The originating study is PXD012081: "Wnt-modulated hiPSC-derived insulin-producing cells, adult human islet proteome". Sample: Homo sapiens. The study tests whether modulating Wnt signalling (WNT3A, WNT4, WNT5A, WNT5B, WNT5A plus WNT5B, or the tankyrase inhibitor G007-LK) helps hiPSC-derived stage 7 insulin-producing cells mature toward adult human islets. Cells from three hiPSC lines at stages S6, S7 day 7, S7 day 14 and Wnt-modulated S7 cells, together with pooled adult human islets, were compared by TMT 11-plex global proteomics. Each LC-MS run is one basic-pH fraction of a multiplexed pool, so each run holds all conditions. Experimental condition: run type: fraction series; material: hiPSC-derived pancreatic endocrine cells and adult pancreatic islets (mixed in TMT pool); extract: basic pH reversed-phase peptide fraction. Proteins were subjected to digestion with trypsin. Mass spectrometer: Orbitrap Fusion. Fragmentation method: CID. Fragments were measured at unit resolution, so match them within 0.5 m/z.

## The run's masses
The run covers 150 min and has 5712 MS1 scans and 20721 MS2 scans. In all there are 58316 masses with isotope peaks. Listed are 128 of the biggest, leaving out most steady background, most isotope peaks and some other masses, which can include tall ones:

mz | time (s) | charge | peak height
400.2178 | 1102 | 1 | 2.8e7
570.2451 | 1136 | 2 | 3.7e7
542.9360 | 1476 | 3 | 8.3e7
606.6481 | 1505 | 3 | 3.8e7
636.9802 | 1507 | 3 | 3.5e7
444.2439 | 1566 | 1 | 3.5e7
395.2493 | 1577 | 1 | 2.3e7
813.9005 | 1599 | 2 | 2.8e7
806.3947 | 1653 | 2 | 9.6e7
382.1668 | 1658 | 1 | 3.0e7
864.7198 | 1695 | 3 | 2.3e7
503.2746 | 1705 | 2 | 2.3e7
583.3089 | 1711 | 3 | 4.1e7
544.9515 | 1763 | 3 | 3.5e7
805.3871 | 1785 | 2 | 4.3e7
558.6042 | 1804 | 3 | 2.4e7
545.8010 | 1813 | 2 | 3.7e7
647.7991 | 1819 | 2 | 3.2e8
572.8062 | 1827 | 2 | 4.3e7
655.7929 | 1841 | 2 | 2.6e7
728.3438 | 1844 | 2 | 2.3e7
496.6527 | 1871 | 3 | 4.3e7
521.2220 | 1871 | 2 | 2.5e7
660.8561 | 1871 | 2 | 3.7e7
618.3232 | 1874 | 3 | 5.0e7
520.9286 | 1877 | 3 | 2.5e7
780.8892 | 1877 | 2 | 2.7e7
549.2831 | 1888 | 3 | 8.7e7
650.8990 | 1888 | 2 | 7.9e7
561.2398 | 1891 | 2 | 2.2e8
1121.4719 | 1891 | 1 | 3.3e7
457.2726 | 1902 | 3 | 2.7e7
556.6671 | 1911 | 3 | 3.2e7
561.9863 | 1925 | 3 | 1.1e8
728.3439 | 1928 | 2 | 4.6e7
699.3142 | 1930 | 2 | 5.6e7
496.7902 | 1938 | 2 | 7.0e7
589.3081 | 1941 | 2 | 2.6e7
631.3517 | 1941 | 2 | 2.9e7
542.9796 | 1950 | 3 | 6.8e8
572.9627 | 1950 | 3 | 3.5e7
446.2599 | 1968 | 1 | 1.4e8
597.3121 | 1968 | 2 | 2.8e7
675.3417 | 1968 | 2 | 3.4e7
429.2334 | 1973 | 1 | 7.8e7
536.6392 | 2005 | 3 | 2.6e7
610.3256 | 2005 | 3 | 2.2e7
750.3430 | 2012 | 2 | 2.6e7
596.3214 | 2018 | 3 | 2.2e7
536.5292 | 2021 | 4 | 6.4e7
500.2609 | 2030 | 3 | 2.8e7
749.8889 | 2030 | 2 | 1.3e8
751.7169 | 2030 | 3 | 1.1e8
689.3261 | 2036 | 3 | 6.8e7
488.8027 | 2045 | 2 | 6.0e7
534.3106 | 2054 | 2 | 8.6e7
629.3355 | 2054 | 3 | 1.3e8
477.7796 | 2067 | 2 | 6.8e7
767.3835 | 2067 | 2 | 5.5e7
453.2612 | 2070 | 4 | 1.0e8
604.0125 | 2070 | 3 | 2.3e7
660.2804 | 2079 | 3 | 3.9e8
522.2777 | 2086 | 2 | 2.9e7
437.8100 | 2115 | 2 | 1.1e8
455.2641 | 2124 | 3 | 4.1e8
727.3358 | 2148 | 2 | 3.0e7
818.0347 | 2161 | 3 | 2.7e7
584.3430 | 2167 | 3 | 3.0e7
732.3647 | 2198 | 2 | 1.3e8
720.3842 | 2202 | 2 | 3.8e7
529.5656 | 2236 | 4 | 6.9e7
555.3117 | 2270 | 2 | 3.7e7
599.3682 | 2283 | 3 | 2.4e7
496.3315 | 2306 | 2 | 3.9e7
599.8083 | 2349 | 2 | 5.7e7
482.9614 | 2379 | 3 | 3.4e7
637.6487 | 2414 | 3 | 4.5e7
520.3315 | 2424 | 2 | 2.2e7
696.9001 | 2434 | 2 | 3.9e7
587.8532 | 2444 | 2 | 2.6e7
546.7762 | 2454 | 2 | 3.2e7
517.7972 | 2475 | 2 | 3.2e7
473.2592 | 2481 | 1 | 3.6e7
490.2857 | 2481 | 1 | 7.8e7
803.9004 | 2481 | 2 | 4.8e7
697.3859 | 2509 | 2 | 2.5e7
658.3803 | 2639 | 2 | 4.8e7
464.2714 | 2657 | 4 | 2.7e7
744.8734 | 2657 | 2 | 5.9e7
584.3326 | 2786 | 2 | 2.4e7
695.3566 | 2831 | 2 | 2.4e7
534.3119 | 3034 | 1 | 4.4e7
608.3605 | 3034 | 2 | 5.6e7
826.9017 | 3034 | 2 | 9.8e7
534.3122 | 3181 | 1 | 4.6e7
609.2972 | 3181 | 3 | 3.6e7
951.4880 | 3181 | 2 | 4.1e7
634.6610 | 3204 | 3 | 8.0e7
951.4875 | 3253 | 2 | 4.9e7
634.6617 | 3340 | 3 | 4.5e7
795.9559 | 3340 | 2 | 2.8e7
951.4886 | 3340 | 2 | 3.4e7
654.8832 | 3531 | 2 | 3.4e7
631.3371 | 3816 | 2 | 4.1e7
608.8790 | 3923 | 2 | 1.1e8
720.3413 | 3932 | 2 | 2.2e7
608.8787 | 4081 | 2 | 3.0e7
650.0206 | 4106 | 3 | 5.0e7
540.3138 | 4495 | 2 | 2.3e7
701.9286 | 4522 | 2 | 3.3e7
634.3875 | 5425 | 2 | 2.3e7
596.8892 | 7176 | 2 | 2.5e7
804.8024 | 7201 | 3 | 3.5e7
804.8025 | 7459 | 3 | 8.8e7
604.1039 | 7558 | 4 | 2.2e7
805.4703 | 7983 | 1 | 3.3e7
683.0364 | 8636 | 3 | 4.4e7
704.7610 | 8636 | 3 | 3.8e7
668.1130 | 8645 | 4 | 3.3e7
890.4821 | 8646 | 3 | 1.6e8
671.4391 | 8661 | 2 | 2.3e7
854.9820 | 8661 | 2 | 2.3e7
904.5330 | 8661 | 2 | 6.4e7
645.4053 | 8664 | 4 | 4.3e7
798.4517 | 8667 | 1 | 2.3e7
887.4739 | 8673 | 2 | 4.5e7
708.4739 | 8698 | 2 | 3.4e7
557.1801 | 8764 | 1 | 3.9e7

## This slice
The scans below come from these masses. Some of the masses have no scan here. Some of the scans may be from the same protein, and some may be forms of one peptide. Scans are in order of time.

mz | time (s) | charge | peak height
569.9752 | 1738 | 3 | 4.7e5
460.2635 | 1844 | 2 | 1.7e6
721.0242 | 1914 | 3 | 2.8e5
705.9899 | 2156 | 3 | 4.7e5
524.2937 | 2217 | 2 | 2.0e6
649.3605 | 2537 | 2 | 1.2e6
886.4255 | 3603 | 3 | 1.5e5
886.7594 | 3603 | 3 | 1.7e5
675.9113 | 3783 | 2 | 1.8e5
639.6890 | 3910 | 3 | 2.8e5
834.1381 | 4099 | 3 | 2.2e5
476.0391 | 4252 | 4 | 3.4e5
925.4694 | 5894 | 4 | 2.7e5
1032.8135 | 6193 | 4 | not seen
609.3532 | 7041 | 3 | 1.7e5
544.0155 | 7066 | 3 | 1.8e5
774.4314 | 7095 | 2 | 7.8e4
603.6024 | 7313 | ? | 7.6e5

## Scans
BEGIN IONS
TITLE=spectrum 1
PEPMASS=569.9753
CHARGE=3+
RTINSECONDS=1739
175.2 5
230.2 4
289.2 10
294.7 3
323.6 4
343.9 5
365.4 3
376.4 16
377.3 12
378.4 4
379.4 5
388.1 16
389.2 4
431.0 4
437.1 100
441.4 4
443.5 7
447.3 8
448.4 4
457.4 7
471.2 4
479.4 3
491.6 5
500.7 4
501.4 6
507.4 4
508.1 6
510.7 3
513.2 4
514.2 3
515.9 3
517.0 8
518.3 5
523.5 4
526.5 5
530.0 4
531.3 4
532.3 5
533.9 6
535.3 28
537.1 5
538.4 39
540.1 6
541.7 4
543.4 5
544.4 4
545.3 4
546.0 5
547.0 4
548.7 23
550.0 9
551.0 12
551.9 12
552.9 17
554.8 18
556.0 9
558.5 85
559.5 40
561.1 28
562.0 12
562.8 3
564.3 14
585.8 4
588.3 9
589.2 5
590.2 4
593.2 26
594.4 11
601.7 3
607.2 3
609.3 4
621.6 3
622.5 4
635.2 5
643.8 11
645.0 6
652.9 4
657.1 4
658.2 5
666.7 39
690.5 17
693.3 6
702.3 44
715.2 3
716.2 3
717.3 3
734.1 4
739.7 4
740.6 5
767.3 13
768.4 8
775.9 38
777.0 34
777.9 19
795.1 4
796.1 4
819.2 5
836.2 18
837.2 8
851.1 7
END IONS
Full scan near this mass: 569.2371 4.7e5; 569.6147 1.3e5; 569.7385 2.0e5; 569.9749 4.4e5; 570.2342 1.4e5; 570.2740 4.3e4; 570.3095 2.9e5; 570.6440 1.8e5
Annotated peaks:
- 175.2: y1 +R
- 593.2: y5
- 836.2: y7 +QD
- 690.5: y10^2 +K(+229.16)AD
- 437.1: b4^2
- 558.5: b6^2 +QD
- 666.7: b8^2 +SE
- 702.3: b9^2 +A
- 767.3: b10^2 +M
- 564.3: prec-H2O^3
- 594.4: y5 isotope
- 837.2: y7 isotope
Interpretation: (+229.16)-VK(+229.16)ADQDSEAMR (99%)
From: Talin-2 (TLN2, Q9Y4G6)

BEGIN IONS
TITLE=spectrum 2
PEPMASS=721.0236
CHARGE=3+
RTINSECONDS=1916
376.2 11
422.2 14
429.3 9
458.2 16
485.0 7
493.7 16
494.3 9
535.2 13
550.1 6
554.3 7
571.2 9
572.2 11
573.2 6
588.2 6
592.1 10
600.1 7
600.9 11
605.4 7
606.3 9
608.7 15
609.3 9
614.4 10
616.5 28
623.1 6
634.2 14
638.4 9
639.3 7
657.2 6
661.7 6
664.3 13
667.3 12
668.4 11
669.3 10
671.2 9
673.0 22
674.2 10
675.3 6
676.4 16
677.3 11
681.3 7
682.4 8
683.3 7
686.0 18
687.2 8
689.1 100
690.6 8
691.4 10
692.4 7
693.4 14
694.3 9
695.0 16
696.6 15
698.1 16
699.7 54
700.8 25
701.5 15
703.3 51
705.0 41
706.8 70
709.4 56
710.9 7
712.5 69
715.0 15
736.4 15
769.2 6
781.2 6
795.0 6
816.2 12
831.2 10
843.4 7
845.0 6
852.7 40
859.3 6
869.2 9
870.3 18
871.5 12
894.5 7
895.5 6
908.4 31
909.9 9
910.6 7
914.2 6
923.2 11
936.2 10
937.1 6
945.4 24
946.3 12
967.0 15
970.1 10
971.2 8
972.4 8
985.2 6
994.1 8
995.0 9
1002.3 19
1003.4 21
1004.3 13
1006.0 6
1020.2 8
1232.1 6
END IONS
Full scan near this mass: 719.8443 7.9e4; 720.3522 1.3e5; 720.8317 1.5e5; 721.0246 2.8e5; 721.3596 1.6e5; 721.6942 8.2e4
Annotated peaks:
- 572.2: y5
- 701.5: y6 +E
- 429.3: y7^2 +R
- 493.7: y8^2 +E
- 608.7: y10^2 +TE
- 852.7: y15^2
- 909.9: y16^2 +D
- 458.2: b2 +(+229.16)-ID
- 816.2: b6
- 859.3: b13^2
- 994.1: b16^2 +ATP
- 554.3: y5-H2O
- 945.4: b7 or b15^2
- 715.0: prec-H2O^3
Interpretation: (+229.16)-IDGTAEETEEREQATPR (99%)
From: Nuclear receptor corepressor 1 (NCOR1, O75376)

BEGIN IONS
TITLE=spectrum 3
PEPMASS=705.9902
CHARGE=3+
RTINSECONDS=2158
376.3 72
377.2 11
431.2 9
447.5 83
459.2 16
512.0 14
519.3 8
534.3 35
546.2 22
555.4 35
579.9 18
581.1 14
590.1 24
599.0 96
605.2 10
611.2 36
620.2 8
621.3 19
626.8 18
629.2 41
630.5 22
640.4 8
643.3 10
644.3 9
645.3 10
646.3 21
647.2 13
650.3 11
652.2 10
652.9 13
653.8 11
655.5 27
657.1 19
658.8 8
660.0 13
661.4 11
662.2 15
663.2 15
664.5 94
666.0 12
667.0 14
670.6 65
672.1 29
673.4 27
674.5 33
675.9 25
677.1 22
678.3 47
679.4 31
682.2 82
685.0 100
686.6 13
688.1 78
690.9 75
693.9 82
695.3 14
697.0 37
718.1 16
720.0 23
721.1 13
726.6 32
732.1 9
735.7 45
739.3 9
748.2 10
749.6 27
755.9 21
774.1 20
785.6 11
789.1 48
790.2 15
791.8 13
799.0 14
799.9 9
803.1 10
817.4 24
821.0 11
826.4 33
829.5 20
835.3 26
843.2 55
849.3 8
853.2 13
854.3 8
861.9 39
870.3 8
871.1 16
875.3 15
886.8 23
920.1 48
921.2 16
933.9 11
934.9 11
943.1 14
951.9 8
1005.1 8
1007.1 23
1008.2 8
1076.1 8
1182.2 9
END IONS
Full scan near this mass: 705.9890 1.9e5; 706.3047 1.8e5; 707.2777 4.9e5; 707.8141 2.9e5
Annotated peaks:
- 376.3: y1 +K(+229.16)
- 447.5: y2 +A
- 534.3: y3 +S
- 621.3: y4 +S
- 678.3: y5 +G
- 749.6: y6 +A
- 555.4: y10^2
- 599.0: y11^2 +S
- 664.5: y12^2 +M
- 735.7: y14^2 +AA
- 829.5: y16^2 +ST
- 886.8: y17^2 +D
- 459.2: b4
- 546.2: b5 +S
- 718.1: b7 +TA
- 789.1: b8 +A
- 605.2: b12^2
- 720.0: b15^2 +SAA
- 748.2: b16^2 +G
- 791.8: b17^2 +S
- 835.3: b18^2 +S
- 629.2: b6-H2O
- 826.4: b18-H2O^2
- 861.9: b19-H2O^2
- 377.2: y1 isotope
- 790.2: b8 isotope
Interpretation: (+42.01)-TAEDSTAAMSSDSAAGSSAK(+229.16) (99%)
From: RNA-binding protein 47 (RBM47, A0AV96)

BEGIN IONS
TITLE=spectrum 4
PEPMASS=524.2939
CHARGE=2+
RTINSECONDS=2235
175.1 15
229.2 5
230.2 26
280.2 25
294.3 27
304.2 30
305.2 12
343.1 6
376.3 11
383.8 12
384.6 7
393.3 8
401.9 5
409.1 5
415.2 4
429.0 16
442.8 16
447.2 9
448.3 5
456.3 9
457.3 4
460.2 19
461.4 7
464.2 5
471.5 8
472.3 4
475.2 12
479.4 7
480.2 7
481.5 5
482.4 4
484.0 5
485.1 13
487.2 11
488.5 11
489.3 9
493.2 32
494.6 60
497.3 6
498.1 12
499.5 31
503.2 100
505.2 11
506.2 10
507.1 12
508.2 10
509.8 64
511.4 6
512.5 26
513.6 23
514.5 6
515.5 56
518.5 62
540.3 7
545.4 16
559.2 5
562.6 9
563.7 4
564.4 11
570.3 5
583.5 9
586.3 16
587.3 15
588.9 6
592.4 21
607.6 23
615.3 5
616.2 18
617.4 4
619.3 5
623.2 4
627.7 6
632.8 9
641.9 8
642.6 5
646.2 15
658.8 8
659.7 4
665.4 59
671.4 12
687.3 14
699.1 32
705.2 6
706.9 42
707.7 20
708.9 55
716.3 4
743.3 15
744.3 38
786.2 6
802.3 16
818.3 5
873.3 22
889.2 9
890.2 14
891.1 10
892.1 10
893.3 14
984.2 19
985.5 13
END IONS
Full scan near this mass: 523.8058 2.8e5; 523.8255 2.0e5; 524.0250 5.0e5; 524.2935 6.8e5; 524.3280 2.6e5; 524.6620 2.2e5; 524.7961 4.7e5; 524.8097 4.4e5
Annotated peaks:
- 175.1: y1 +R
- 545.4: y4 +IWA
- 503.2: b3 +(+229.16)-SGE
- 616.2: b4 +I
- 802.3: b5 +W
- 873.3: b6 +A
- 485.1: b3-H2O
- 475.2: a3
- 515.5: prec-H2O^2
- 617.4: b4 isotope
Interpretation: (+229.16)-SGEIWAR (45%); (+229.16)-C(+57.02)LIAGER (10%)
More than one sequence is compatible with the scan.

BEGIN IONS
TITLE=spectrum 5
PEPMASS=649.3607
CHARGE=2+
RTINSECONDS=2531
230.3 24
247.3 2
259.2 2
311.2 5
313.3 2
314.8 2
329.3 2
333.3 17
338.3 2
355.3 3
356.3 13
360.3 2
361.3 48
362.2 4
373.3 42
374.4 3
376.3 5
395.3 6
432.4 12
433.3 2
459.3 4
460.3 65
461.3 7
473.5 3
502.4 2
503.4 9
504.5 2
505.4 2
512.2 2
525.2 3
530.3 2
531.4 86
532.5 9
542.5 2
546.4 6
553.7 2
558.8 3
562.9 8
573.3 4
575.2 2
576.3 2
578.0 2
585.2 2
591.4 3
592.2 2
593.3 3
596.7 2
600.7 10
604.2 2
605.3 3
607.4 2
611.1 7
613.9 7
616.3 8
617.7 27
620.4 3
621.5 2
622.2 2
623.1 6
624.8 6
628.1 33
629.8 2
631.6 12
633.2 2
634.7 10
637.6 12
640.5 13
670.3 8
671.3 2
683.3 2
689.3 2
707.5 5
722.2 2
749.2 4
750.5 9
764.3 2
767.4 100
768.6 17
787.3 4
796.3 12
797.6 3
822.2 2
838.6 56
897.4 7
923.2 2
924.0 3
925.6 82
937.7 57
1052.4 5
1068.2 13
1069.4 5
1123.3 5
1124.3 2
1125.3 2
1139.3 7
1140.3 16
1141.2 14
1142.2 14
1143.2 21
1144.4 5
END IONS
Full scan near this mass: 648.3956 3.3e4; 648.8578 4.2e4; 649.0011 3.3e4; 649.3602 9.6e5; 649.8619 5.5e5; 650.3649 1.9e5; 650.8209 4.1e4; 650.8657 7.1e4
Annotated peaks:
- 373.3: y3 +PTR
- 502.4: y4 +E
- 573.3: y5 +A
- 670.3: y6 +P
- 767.4: y7 +P
- 838.6: y8 +A
- 937.7: y9 +V
- 361.3: b1 +(+229.16)-M
- 460.3: b2 +V
- 531.4: b3 +A
- 796.3: b6 +PPA
- 925.6: b7 +E
- 355.3: y3-H2O
- 356.3: y3-NH3
- 750.5: y7-NH3
- 707.5: b5-H2O
- 333.3: a1
- 432.4: a2
- 503.4: a3
- 640.5: prec-H2O^2
- 362.2: b1 isotope
- 374.4: y3 isotope
- 461.3: b2 isotope
- 532.5: b3 isotope
- 671.3: y6 isotope
Interpretation: (+229.16)-MVAPPAEPTR (99%)
From: LIM domain-binding protein 1 (LDB1, Q86U70) (or a close relative)

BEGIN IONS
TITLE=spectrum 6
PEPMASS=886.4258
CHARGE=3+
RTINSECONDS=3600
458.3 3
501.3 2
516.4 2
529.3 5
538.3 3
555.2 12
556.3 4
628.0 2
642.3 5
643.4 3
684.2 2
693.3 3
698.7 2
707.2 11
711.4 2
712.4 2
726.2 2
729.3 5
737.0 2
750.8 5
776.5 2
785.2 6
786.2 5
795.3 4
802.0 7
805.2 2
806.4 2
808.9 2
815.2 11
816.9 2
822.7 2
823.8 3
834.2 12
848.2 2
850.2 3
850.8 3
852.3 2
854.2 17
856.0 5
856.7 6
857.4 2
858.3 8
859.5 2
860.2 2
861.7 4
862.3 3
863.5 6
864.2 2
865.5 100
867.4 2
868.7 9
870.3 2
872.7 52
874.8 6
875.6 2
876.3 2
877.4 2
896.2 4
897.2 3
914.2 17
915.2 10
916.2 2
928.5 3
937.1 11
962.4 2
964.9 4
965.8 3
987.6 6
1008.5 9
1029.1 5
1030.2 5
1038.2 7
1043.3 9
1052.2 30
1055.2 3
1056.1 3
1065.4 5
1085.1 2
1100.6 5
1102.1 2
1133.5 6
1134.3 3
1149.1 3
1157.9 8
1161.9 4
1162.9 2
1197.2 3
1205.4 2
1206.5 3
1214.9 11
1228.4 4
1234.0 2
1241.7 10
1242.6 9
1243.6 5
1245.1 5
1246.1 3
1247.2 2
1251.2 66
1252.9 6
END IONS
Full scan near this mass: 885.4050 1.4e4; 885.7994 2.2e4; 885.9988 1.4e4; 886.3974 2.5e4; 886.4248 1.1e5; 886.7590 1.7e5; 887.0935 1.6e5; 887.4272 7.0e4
Annotated peaks:
- 555.2: y4
- 684.2: y5 +E
- 785.2: y6 +T
- 914.2: y7 +E
- 1008.5: y14^2
- 642.3: b4
- 729.3: b5 +S
- 707.2: b8^2 +YYK(+229.16)
- 815.2: b10^2 +SE
- 872.7: b11^2 +D
- 937.1: b12^2 +E
- 1052.2: b14^2 +TE
- 1043.3: b14-H2O^2 or b14-NH3^2
- 556.3: y4 isotope
- 643.4: b4 isotope
- 915.2: y7 isotope
Interpretation: (+229.16)-NNALSYYK(+229.16)SEDETEYGC(+57.02)R (99%)
From: Ceramide transfer protein (CERT1, Q9Y5P4)

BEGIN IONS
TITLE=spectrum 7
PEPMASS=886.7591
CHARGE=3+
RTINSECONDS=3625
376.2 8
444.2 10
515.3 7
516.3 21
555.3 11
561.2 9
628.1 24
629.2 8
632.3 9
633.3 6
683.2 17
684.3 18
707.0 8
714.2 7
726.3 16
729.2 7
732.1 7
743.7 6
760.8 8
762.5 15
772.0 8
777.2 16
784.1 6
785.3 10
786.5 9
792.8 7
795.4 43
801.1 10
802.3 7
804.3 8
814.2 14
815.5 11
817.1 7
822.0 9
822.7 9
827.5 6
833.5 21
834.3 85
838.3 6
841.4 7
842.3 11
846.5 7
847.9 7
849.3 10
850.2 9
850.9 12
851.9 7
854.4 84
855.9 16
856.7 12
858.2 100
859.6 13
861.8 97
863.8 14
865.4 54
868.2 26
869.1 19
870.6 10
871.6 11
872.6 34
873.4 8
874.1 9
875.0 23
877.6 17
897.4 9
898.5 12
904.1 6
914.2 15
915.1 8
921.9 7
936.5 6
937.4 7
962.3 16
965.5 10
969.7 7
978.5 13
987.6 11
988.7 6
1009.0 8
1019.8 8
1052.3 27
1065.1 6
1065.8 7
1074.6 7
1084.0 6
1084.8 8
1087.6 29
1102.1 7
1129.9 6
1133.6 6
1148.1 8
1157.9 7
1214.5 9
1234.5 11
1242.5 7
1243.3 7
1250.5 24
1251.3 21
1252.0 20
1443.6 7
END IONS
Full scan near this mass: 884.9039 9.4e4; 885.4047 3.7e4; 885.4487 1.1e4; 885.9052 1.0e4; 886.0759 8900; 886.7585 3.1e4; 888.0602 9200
Annotated peaks:
- 555.3: y4
- 684.3: y5 +E
- 785.3: y6 +T
- 914.2: y7 +E
- 515.3: y8^2 +D
- 1065.1: y15^2
- 707.0: b8^2
- 872.6: b11^2 +SED
- 987.6: b13^2 +ET
- 1052.3: b14^2 +E
- 1133.6: b15^2 +Y
- 897.4: y7-NH3
- 915.1: y7 isotope
Interpretation: (+229.16)-NNALSYYK(+229.16)SEDETEYGC(+57.02)R with an M+1 precursor (80%)
From: Ceramide transfer protein (CERT1, Q9Y5P4), if the peptide is right

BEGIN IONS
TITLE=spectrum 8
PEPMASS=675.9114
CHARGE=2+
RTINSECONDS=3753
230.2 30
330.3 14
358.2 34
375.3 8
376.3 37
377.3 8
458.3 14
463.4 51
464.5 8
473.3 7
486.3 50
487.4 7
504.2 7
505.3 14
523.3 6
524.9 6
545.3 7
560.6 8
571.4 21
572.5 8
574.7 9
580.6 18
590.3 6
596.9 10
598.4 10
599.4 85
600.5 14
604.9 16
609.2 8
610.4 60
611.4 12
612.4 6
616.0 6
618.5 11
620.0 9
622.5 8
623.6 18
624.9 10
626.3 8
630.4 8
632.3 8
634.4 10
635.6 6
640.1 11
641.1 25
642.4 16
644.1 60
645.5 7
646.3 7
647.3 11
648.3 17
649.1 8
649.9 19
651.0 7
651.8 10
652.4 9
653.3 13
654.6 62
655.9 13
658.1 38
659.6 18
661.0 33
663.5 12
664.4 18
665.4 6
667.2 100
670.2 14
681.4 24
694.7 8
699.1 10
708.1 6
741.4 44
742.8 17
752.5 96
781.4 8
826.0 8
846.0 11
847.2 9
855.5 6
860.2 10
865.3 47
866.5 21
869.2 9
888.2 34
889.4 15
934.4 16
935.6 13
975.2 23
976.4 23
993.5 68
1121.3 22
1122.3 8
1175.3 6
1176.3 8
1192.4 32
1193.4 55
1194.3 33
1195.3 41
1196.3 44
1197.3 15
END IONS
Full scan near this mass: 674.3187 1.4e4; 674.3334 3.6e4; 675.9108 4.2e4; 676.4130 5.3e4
Annotated peaks:
- 376.3: y1 +K(+229.16)
- 463.4: y2 +S
- 610.4: y3 +F
- 681.4: y4 +A
- 752.5: y5 +A
- 865.3: y6 +L
- 993.5: y7 +Q
- 358.2: b1 +(+229.16)-Q
- 486.3: b2 +Q
- 599.4: b3 +L
- 670.2: b4 +A
- 741.4: b5 +A
- 664.4: y4-NH3
- 652.4: b4-H2O
- 653.3: b4-NH3
- 330.3: a1
- 458.3: a2
- 571.4: a3
- 667.2: prec-H2O^2
- 377.3: y1 isotope
- 464.5: y2 isotope
- 487.4: b2 isotope
- 600.5: b3 isotope
- 611.4: y3 isotope
- 665.4: y4-NH3 isotope
Interpretation: (+229.16)-QQLAAFSK(+229.16) (99%)
From: Talin-2 (TLN2, Q9Y4G6)

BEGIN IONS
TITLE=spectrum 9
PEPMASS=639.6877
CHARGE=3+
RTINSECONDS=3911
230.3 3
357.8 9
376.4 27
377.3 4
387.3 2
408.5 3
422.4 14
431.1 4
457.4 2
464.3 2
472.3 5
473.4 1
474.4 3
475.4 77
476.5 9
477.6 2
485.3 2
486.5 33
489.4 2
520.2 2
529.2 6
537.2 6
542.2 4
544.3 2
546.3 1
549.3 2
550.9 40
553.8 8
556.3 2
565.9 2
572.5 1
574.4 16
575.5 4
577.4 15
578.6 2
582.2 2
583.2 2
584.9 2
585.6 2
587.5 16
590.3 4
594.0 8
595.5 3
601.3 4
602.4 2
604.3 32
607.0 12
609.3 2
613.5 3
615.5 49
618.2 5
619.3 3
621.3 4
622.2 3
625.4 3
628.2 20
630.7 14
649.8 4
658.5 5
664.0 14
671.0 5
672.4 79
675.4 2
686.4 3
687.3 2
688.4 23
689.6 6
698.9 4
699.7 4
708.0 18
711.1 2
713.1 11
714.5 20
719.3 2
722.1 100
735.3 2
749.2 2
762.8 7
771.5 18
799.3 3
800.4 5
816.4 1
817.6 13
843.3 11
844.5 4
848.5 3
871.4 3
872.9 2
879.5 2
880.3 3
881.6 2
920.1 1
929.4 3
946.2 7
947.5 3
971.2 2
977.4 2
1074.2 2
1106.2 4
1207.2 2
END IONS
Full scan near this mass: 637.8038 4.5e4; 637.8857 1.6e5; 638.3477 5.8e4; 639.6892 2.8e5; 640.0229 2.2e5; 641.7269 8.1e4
Annotated peaks:
- 376.4: y1 +K(+229.16)
- 475.4: y2 +V
- 574.4: y3 +V
- 688.4: y4 +N
- 817.6: y5 +E
- 671.0: y9^2
- 464.3: b2 +(+229.16)-SF
- 577.4: b3 +L
- 714.5: b4 +H
- 357.8: b4^2
- 422.4: b5^2 +E
- 486.5: b6^2 +Q
- 550.9: b7^2 +E
- 615.5: b8^2 +E
- 672.4: b9^2 +N
- 722.1: b10^2 +V
- 771.5: b11^2 +V
- 713.1: b10-H2O^2
- 377.3: y1 isotope
- 476.5: y2 isotope
- 575.5: y3 isotope
Interpretation: (+229.16)-SFLHEQEENVVK(+229.16) (99%)
From: Ras GTPase-activating-like protein IQGAP2 (IQGAP2, Q13576)

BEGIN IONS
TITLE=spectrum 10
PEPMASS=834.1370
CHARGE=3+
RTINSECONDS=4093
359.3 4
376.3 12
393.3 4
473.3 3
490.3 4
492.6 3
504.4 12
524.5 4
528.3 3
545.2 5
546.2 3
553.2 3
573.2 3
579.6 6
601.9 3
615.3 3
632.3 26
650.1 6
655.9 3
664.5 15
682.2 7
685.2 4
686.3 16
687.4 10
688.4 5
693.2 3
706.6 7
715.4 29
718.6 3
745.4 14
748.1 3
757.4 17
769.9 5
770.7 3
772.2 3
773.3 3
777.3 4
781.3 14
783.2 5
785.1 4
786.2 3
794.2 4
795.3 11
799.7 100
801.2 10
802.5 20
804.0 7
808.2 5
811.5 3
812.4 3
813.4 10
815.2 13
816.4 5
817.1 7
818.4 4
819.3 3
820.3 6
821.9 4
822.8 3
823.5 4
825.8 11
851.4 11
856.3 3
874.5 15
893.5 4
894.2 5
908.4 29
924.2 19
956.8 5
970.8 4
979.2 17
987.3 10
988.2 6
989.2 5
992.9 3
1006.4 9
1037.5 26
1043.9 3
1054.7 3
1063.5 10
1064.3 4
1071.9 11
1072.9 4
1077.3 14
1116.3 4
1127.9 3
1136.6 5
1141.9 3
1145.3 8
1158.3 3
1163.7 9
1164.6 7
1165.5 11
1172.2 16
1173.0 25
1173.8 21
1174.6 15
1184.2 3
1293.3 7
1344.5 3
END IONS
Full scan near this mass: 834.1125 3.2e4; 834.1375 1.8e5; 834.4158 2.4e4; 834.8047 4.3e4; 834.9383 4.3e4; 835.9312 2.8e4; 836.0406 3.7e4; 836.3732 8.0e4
Annotated peaks:
- 376.3: y1 +K(+229.16)
- 490.3: y2 +N
- 686.3: y4 +PV
- 664.5: y8^2
- 757.4: y10^2 +GQ
- 1071.9: y17^2
- 545.2: b3 +(+229.16)-EGE
- 715.4: b5 +GL
- 851.4: b13^2
- 908.4: b14^2 +N
- 1006.4: b16^2 +PV
Interpretation: (+229.16)-EGEGLGSEGQGIK(+229.16)NPVNK(+229.16) (99%)
From: SURP and G-patch domain-containing protein 1 (SUGP1, Q8IWZ8)

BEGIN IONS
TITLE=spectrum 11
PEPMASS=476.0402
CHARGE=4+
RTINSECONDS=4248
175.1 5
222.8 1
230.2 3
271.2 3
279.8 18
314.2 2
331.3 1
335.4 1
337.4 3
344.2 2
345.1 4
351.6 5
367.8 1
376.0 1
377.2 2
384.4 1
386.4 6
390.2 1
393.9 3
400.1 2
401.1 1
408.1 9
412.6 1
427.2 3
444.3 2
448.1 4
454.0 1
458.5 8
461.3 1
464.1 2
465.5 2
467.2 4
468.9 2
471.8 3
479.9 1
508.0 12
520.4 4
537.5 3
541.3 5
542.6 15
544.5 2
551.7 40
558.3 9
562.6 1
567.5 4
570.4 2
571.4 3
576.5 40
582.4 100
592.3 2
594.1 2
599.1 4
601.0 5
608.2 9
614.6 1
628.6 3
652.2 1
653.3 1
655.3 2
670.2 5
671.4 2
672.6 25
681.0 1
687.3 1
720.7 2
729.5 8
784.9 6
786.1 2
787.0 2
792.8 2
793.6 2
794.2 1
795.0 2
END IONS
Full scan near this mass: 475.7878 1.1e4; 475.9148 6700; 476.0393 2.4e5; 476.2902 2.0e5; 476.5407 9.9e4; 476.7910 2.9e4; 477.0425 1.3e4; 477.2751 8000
Annotated peaks:
- 175.1: y1 +R
- 558.3: y4 +NLR
- 279.8: y4^2
- 601.0: y10^2
- 344.2: b1 +(+229.16)-N
- 408.1: b3^2 +K(+229.16)L
- 508.0: b5^2 +EA
- 551.7: b6^2 +S
- 608.2: b7^2 +I
- 672.6: b8^2 +E
- 729.5: b9^2 +N
- 576.5: b11^3 +LR
- 427.2: y3-NH3
- 541.3: y4-NH3
- 542.6: b6-H2O^2
Interpretation: (+229.16)-NK(+229.16)LEASIENLRR (99%)
From: Ras GTPase-activating-like protein IQGAP2 (IQGAP2, Q13576)

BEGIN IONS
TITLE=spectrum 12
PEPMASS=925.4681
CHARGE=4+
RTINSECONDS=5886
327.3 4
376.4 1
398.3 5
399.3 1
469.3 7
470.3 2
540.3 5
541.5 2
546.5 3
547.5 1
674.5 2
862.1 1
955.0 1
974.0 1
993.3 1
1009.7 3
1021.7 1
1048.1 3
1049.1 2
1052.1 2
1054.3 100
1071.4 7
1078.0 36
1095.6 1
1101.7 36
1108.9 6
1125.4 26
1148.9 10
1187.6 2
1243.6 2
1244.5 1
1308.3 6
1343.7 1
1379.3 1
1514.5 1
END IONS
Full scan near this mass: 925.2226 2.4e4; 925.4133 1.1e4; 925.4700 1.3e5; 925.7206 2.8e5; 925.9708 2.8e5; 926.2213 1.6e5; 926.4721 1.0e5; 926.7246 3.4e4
Annotated peaks:
- 546.5: y3 +GLK(+229.16)
- 1054.3: y26^3
- 1078.0: y27^3 +A
- 1101.7: y28^3 +A
- 1148.9: y30^3 +AA
- 327.3: b4
- 398.3: b5 +A
- 469.3: b6 +A
- 540.3: b7 +A
- 1009.7: b14
- 1052.1: b30^3
- 1108.9: b32^3 +GL
- 1308.3: y18-H2O^2
- 399.3: b5 isotope
- 470.3: b6 isotope
- 541.5: b7 isotope
- 547.5: y3 isotope
Interpretation: (+42.01)-AAAAAAAPSGGGGGGEEERLEEK(+229.16)SEDQDLQGLK(+229.16) (90%)
From: Isoform B of Methyl-CpG-binding protein 2 (MECP2, P51608-2)

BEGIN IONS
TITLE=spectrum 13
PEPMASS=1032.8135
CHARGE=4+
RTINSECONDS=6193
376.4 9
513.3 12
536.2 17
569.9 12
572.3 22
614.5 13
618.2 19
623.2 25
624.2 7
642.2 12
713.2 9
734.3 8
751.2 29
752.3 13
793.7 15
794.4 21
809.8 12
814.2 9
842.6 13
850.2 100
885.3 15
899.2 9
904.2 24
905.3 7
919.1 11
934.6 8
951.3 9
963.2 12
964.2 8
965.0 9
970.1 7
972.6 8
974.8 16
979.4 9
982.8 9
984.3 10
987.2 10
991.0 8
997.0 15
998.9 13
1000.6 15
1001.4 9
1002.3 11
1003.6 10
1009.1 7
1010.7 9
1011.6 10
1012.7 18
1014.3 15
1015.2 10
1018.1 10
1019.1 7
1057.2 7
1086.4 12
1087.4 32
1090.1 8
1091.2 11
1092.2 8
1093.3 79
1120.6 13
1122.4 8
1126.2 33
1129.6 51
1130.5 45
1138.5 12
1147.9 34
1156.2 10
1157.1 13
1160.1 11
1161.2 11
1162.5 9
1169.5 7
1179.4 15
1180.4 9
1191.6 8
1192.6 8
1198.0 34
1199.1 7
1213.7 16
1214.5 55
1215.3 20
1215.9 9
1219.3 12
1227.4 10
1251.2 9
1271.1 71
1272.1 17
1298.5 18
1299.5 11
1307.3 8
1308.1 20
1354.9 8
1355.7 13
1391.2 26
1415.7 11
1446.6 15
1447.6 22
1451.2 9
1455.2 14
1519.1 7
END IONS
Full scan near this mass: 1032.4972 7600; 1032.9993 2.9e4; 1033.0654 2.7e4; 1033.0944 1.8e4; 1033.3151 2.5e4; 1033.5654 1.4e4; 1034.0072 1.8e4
Annotated peaks:
- 536.2: y2 +C(+57.02)K(+229.16)
- 623.2: y3 +S
- 751.2: y4 +Q
- 850.2: y5 +V
- 963.2: y6 +L
- 1087.4: y15^2
- 1251.2: y19^2
- 1308.1: y20^2 +N
- 1415.7: y22^2 +SQ
- 1451.2: y23^2 +A
- 642.2: b5
- 713.2: b6 +A
- 814.2: b7 +T
- 1227.4: b11
- 1298.5: b12 +A
- 885.3: b17^2
- 1214.5: b21^2
- 1355.7: b24^2 +N(+0.98)PA
- 1391.2: b25^2 +A
- 1455.2: b26^2 +Q
- 1519.1: b27^2 +Q
- 734.3: y4-NH3
- 1138.5: b10-H2O
- 752.3: y4 isotope
- 964.2: y6 isotope
- 1299.5: b12 isotope
Interpretation: (+229.16)-QAAAAATQTIAASQNAAVSNK(+229.16)N(+0.98)PAAQQQLVQSC(+57.02)K(+229.16) (30%); (+229.16)-QAAAAATQTIAASQNAAVSN(+0.98)K(+229.16)NPAAQQQLVQSC(+57.02)K(+229.16) (25%); (+229.16)-QAAAAATQTIAASQNAAVSNK(+229.16)NPAAQQQLVQSC(+57.02)K(+229.16) with an M+1 precursor (20%); (+229.16)-QAAAAATQTIAASQNAAVSNK(+229.16)NPAAQ(+0.98)QQLVQSC(+57.02)K(+229.16) (5%)
A deamidated peptide is hard to tell from a heavier isotope of the unmodified one.
From: Talin-2 (TLN2, Q9Y4G6), if the peptide is right

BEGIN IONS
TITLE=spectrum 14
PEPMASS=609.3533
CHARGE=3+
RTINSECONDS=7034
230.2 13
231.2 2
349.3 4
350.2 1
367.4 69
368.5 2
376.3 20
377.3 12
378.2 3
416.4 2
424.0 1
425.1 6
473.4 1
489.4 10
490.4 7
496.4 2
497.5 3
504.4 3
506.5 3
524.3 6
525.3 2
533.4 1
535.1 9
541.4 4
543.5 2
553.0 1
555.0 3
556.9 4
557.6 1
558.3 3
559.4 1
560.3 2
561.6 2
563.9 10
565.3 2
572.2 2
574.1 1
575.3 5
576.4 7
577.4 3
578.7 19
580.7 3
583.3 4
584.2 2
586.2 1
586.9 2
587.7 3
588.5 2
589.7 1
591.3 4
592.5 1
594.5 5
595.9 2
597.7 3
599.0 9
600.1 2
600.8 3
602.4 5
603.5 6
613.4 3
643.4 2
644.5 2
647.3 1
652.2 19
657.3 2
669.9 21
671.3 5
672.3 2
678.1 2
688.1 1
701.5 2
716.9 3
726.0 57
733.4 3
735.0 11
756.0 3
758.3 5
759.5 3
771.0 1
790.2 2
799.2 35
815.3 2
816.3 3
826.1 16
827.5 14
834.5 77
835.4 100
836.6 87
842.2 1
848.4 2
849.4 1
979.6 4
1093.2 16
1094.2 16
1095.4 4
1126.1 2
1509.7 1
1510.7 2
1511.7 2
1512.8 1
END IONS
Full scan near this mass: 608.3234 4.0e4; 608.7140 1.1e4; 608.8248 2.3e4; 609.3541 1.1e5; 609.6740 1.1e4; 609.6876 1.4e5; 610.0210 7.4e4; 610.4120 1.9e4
Annotated peaks:
- 376.3: y1 +K(+229.16)
- 733.4: y2 +K(+229.16)
- 367.4: y2^2
- 848.4: y3 +D
- 535.1: y5^2 +GY
- 578.7: y6^2 +S
- 652.2: y7^2 +F
- 524.3: b2 +(+229.16)-FF
- 671.3: b3 +F
- 758.3: b4 +S
- 349.3: a1
- 496.4: a2
- 603.5: prec-H2O^3
- 525.3: b2 isotope
- 672.3: b3 isotope
- 759.5: b4 isotope
- 849.4: y3 isotope
Interpretation: (+229.16)-FFFSGYDK(+229.16)K(+229.16) (99%)
From: Carbonic anhydrase 4 (CA4, P22748)

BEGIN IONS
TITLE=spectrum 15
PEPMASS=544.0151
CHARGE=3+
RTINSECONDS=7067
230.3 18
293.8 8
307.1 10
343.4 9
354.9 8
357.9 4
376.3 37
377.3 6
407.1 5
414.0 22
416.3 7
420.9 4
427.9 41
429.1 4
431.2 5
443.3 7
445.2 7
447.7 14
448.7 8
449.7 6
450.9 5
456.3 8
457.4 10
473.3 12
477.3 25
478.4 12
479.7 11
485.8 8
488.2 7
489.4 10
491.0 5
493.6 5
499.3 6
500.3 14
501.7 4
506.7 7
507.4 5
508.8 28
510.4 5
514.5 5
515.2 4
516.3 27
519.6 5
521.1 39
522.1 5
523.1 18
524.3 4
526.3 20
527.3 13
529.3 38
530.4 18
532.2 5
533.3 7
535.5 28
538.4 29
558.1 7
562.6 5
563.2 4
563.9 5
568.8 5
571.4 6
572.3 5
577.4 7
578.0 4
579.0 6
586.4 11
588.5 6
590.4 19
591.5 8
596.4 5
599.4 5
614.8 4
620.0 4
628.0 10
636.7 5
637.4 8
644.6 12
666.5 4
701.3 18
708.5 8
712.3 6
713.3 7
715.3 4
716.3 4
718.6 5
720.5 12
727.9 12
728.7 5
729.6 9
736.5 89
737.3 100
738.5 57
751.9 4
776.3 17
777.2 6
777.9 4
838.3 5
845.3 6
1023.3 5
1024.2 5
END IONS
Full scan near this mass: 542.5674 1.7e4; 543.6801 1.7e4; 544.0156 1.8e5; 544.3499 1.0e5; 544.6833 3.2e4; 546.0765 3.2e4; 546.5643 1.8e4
Annotated peaks:
- 376.3: y1 +K(+229.16)
- 477.3: y2 +T
- 590.4: y3 +L
- 776.3: y5 +GE
- 644.6: y9^2
- 343.4: b1 +(+229.16)-L
- 307.1: b3^2 +LR
- 427.9: b5^2 +LE
- 521.1: b7^2 +GE
- 628.0: b9^2 +LT
- 708.5: b4-NH3
- 456.3: b2 or b6^2
- 538.4: prec-H2O^3
- 377.3: y1 isotope
- 591.5: y3 isotope
- 777.2: y5 isotope
Interpretation: (+229.16)-LLRLEGELTK(+229.16) (99%)
From: Spliceosome associated factor 3, U4/U6 recycling protein (SART3, Q15020)

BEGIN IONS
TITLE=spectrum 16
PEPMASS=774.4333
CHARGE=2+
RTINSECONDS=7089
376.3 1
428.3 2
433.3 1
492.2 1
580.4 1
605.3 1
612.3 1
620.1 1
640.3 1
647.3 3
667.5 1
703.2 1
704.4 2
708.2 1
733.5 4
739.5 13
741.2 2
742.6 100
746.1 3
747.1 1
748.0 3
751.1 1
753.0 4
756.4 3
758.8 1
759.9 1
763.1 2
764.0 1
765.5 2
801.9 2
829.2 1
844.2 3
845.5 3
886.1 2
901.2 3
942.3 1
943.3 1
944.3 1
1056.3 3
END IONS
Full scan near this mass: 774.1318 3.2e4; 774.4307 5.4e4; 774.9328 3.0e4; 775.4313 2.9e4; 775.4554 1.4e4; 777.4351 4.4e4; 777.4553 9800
Annotated peaks:
- 765.5: prec-H2O^2
Interpretation: (+229.16)-M(+15.99)DLVTYFGK(+229.16) (90%)
From: 2',3'-cyclic-nucleotide 3'-phosphodiesterase (CNP, P09543)

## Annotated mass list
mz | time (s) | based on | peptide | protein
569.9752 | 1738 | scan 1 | (+229.16)-VK(+229.16)ADQDSEAMR | TLN2
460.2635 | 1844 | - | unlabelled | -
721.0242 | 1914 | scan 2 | (+229.16)-IDGTAEETEEREQATPR | NCOR1
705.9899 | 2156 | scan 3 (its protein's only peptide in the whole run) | (+42.01)-TAEDSTAAMSSDSAAGSSAK(+229.16) | RBM47 (rests on one peptide)
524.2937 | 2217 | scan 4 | (+229.16)-SGEIWAR (only a guess) | -
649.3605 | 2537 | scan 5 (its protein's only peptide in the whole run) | (+229.16)-MVAPPAEPTR | LDB1 (or a close relative) (rests on one peptide)
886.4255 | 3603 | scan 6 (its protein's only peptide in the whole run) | (+229.16)-NNALSYYK(+229.16)SEDETEYGC(+57.02)R | CERT1 (rests on one peptide)
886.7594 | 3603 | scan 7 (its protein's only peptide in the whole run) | (+229.16)-NNALSYYK(+229.16)SEDETEYGC(+57.02)R with an M+1 precursor (uncertain) | CERT1, if the peptide is right (rests on one peptide)
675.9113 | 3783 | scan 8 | (+229.16)-QQLAAFSK(+229.16) | TLN2
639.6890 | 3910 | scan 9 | (+229.16)-SFLHEQEENVVK(+229.16) | IQGAP2
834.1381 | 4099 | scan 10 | (+229.16)-EGEGLGSEGQGIK(+229.16)NPVNK(+229.16) | SUGP1
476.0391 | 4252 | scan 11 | (+229.16)-NK(+229.16)LEASIENLRR | IQGAP2
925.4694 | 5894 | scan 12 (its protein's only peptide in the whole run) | (+42.01)-AAAAAAAPSGGGGGGEEERLEEK(+229.16)SEDQDLQGLK(+229.16) | MECP2 (rests on one peptide)
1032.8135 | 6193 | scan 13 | (+229.16)-QAAAAATQTIAASQNAAVSNK(+229.16)N(+0.98)PAAQQQLVQSC(+57.02)K(+229.16) (only a guess) | TLN2, if the peptide is right
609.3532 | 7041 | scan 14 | (+229.16)-FFFSGYDK(+229.16)K(+229.16) | CA4
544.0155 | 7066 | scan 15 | (+229.16)-LLRLEGELTK(+229.16) | SART3
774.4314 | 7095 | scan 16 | (+229.16)-M(+15.99)DLVTYFGK(+229.16) | CNP
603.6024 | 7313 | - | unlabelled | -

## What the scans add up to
- Scans 1 and 8: 2 peptides of Talin-2 (TLN2, Q9Y4G6). These scans cover residues 2268-2275 and 2445-2455 of its 2542 residues. Scan 13 may belong here too.
- Scans 9 and 11: 2 peptides of Ras GTPase-activating-like protein IQGAP2 (IQGAP2, Q13576). These scans cover residues 685-696 and 1042-1053 of its 1575 residues.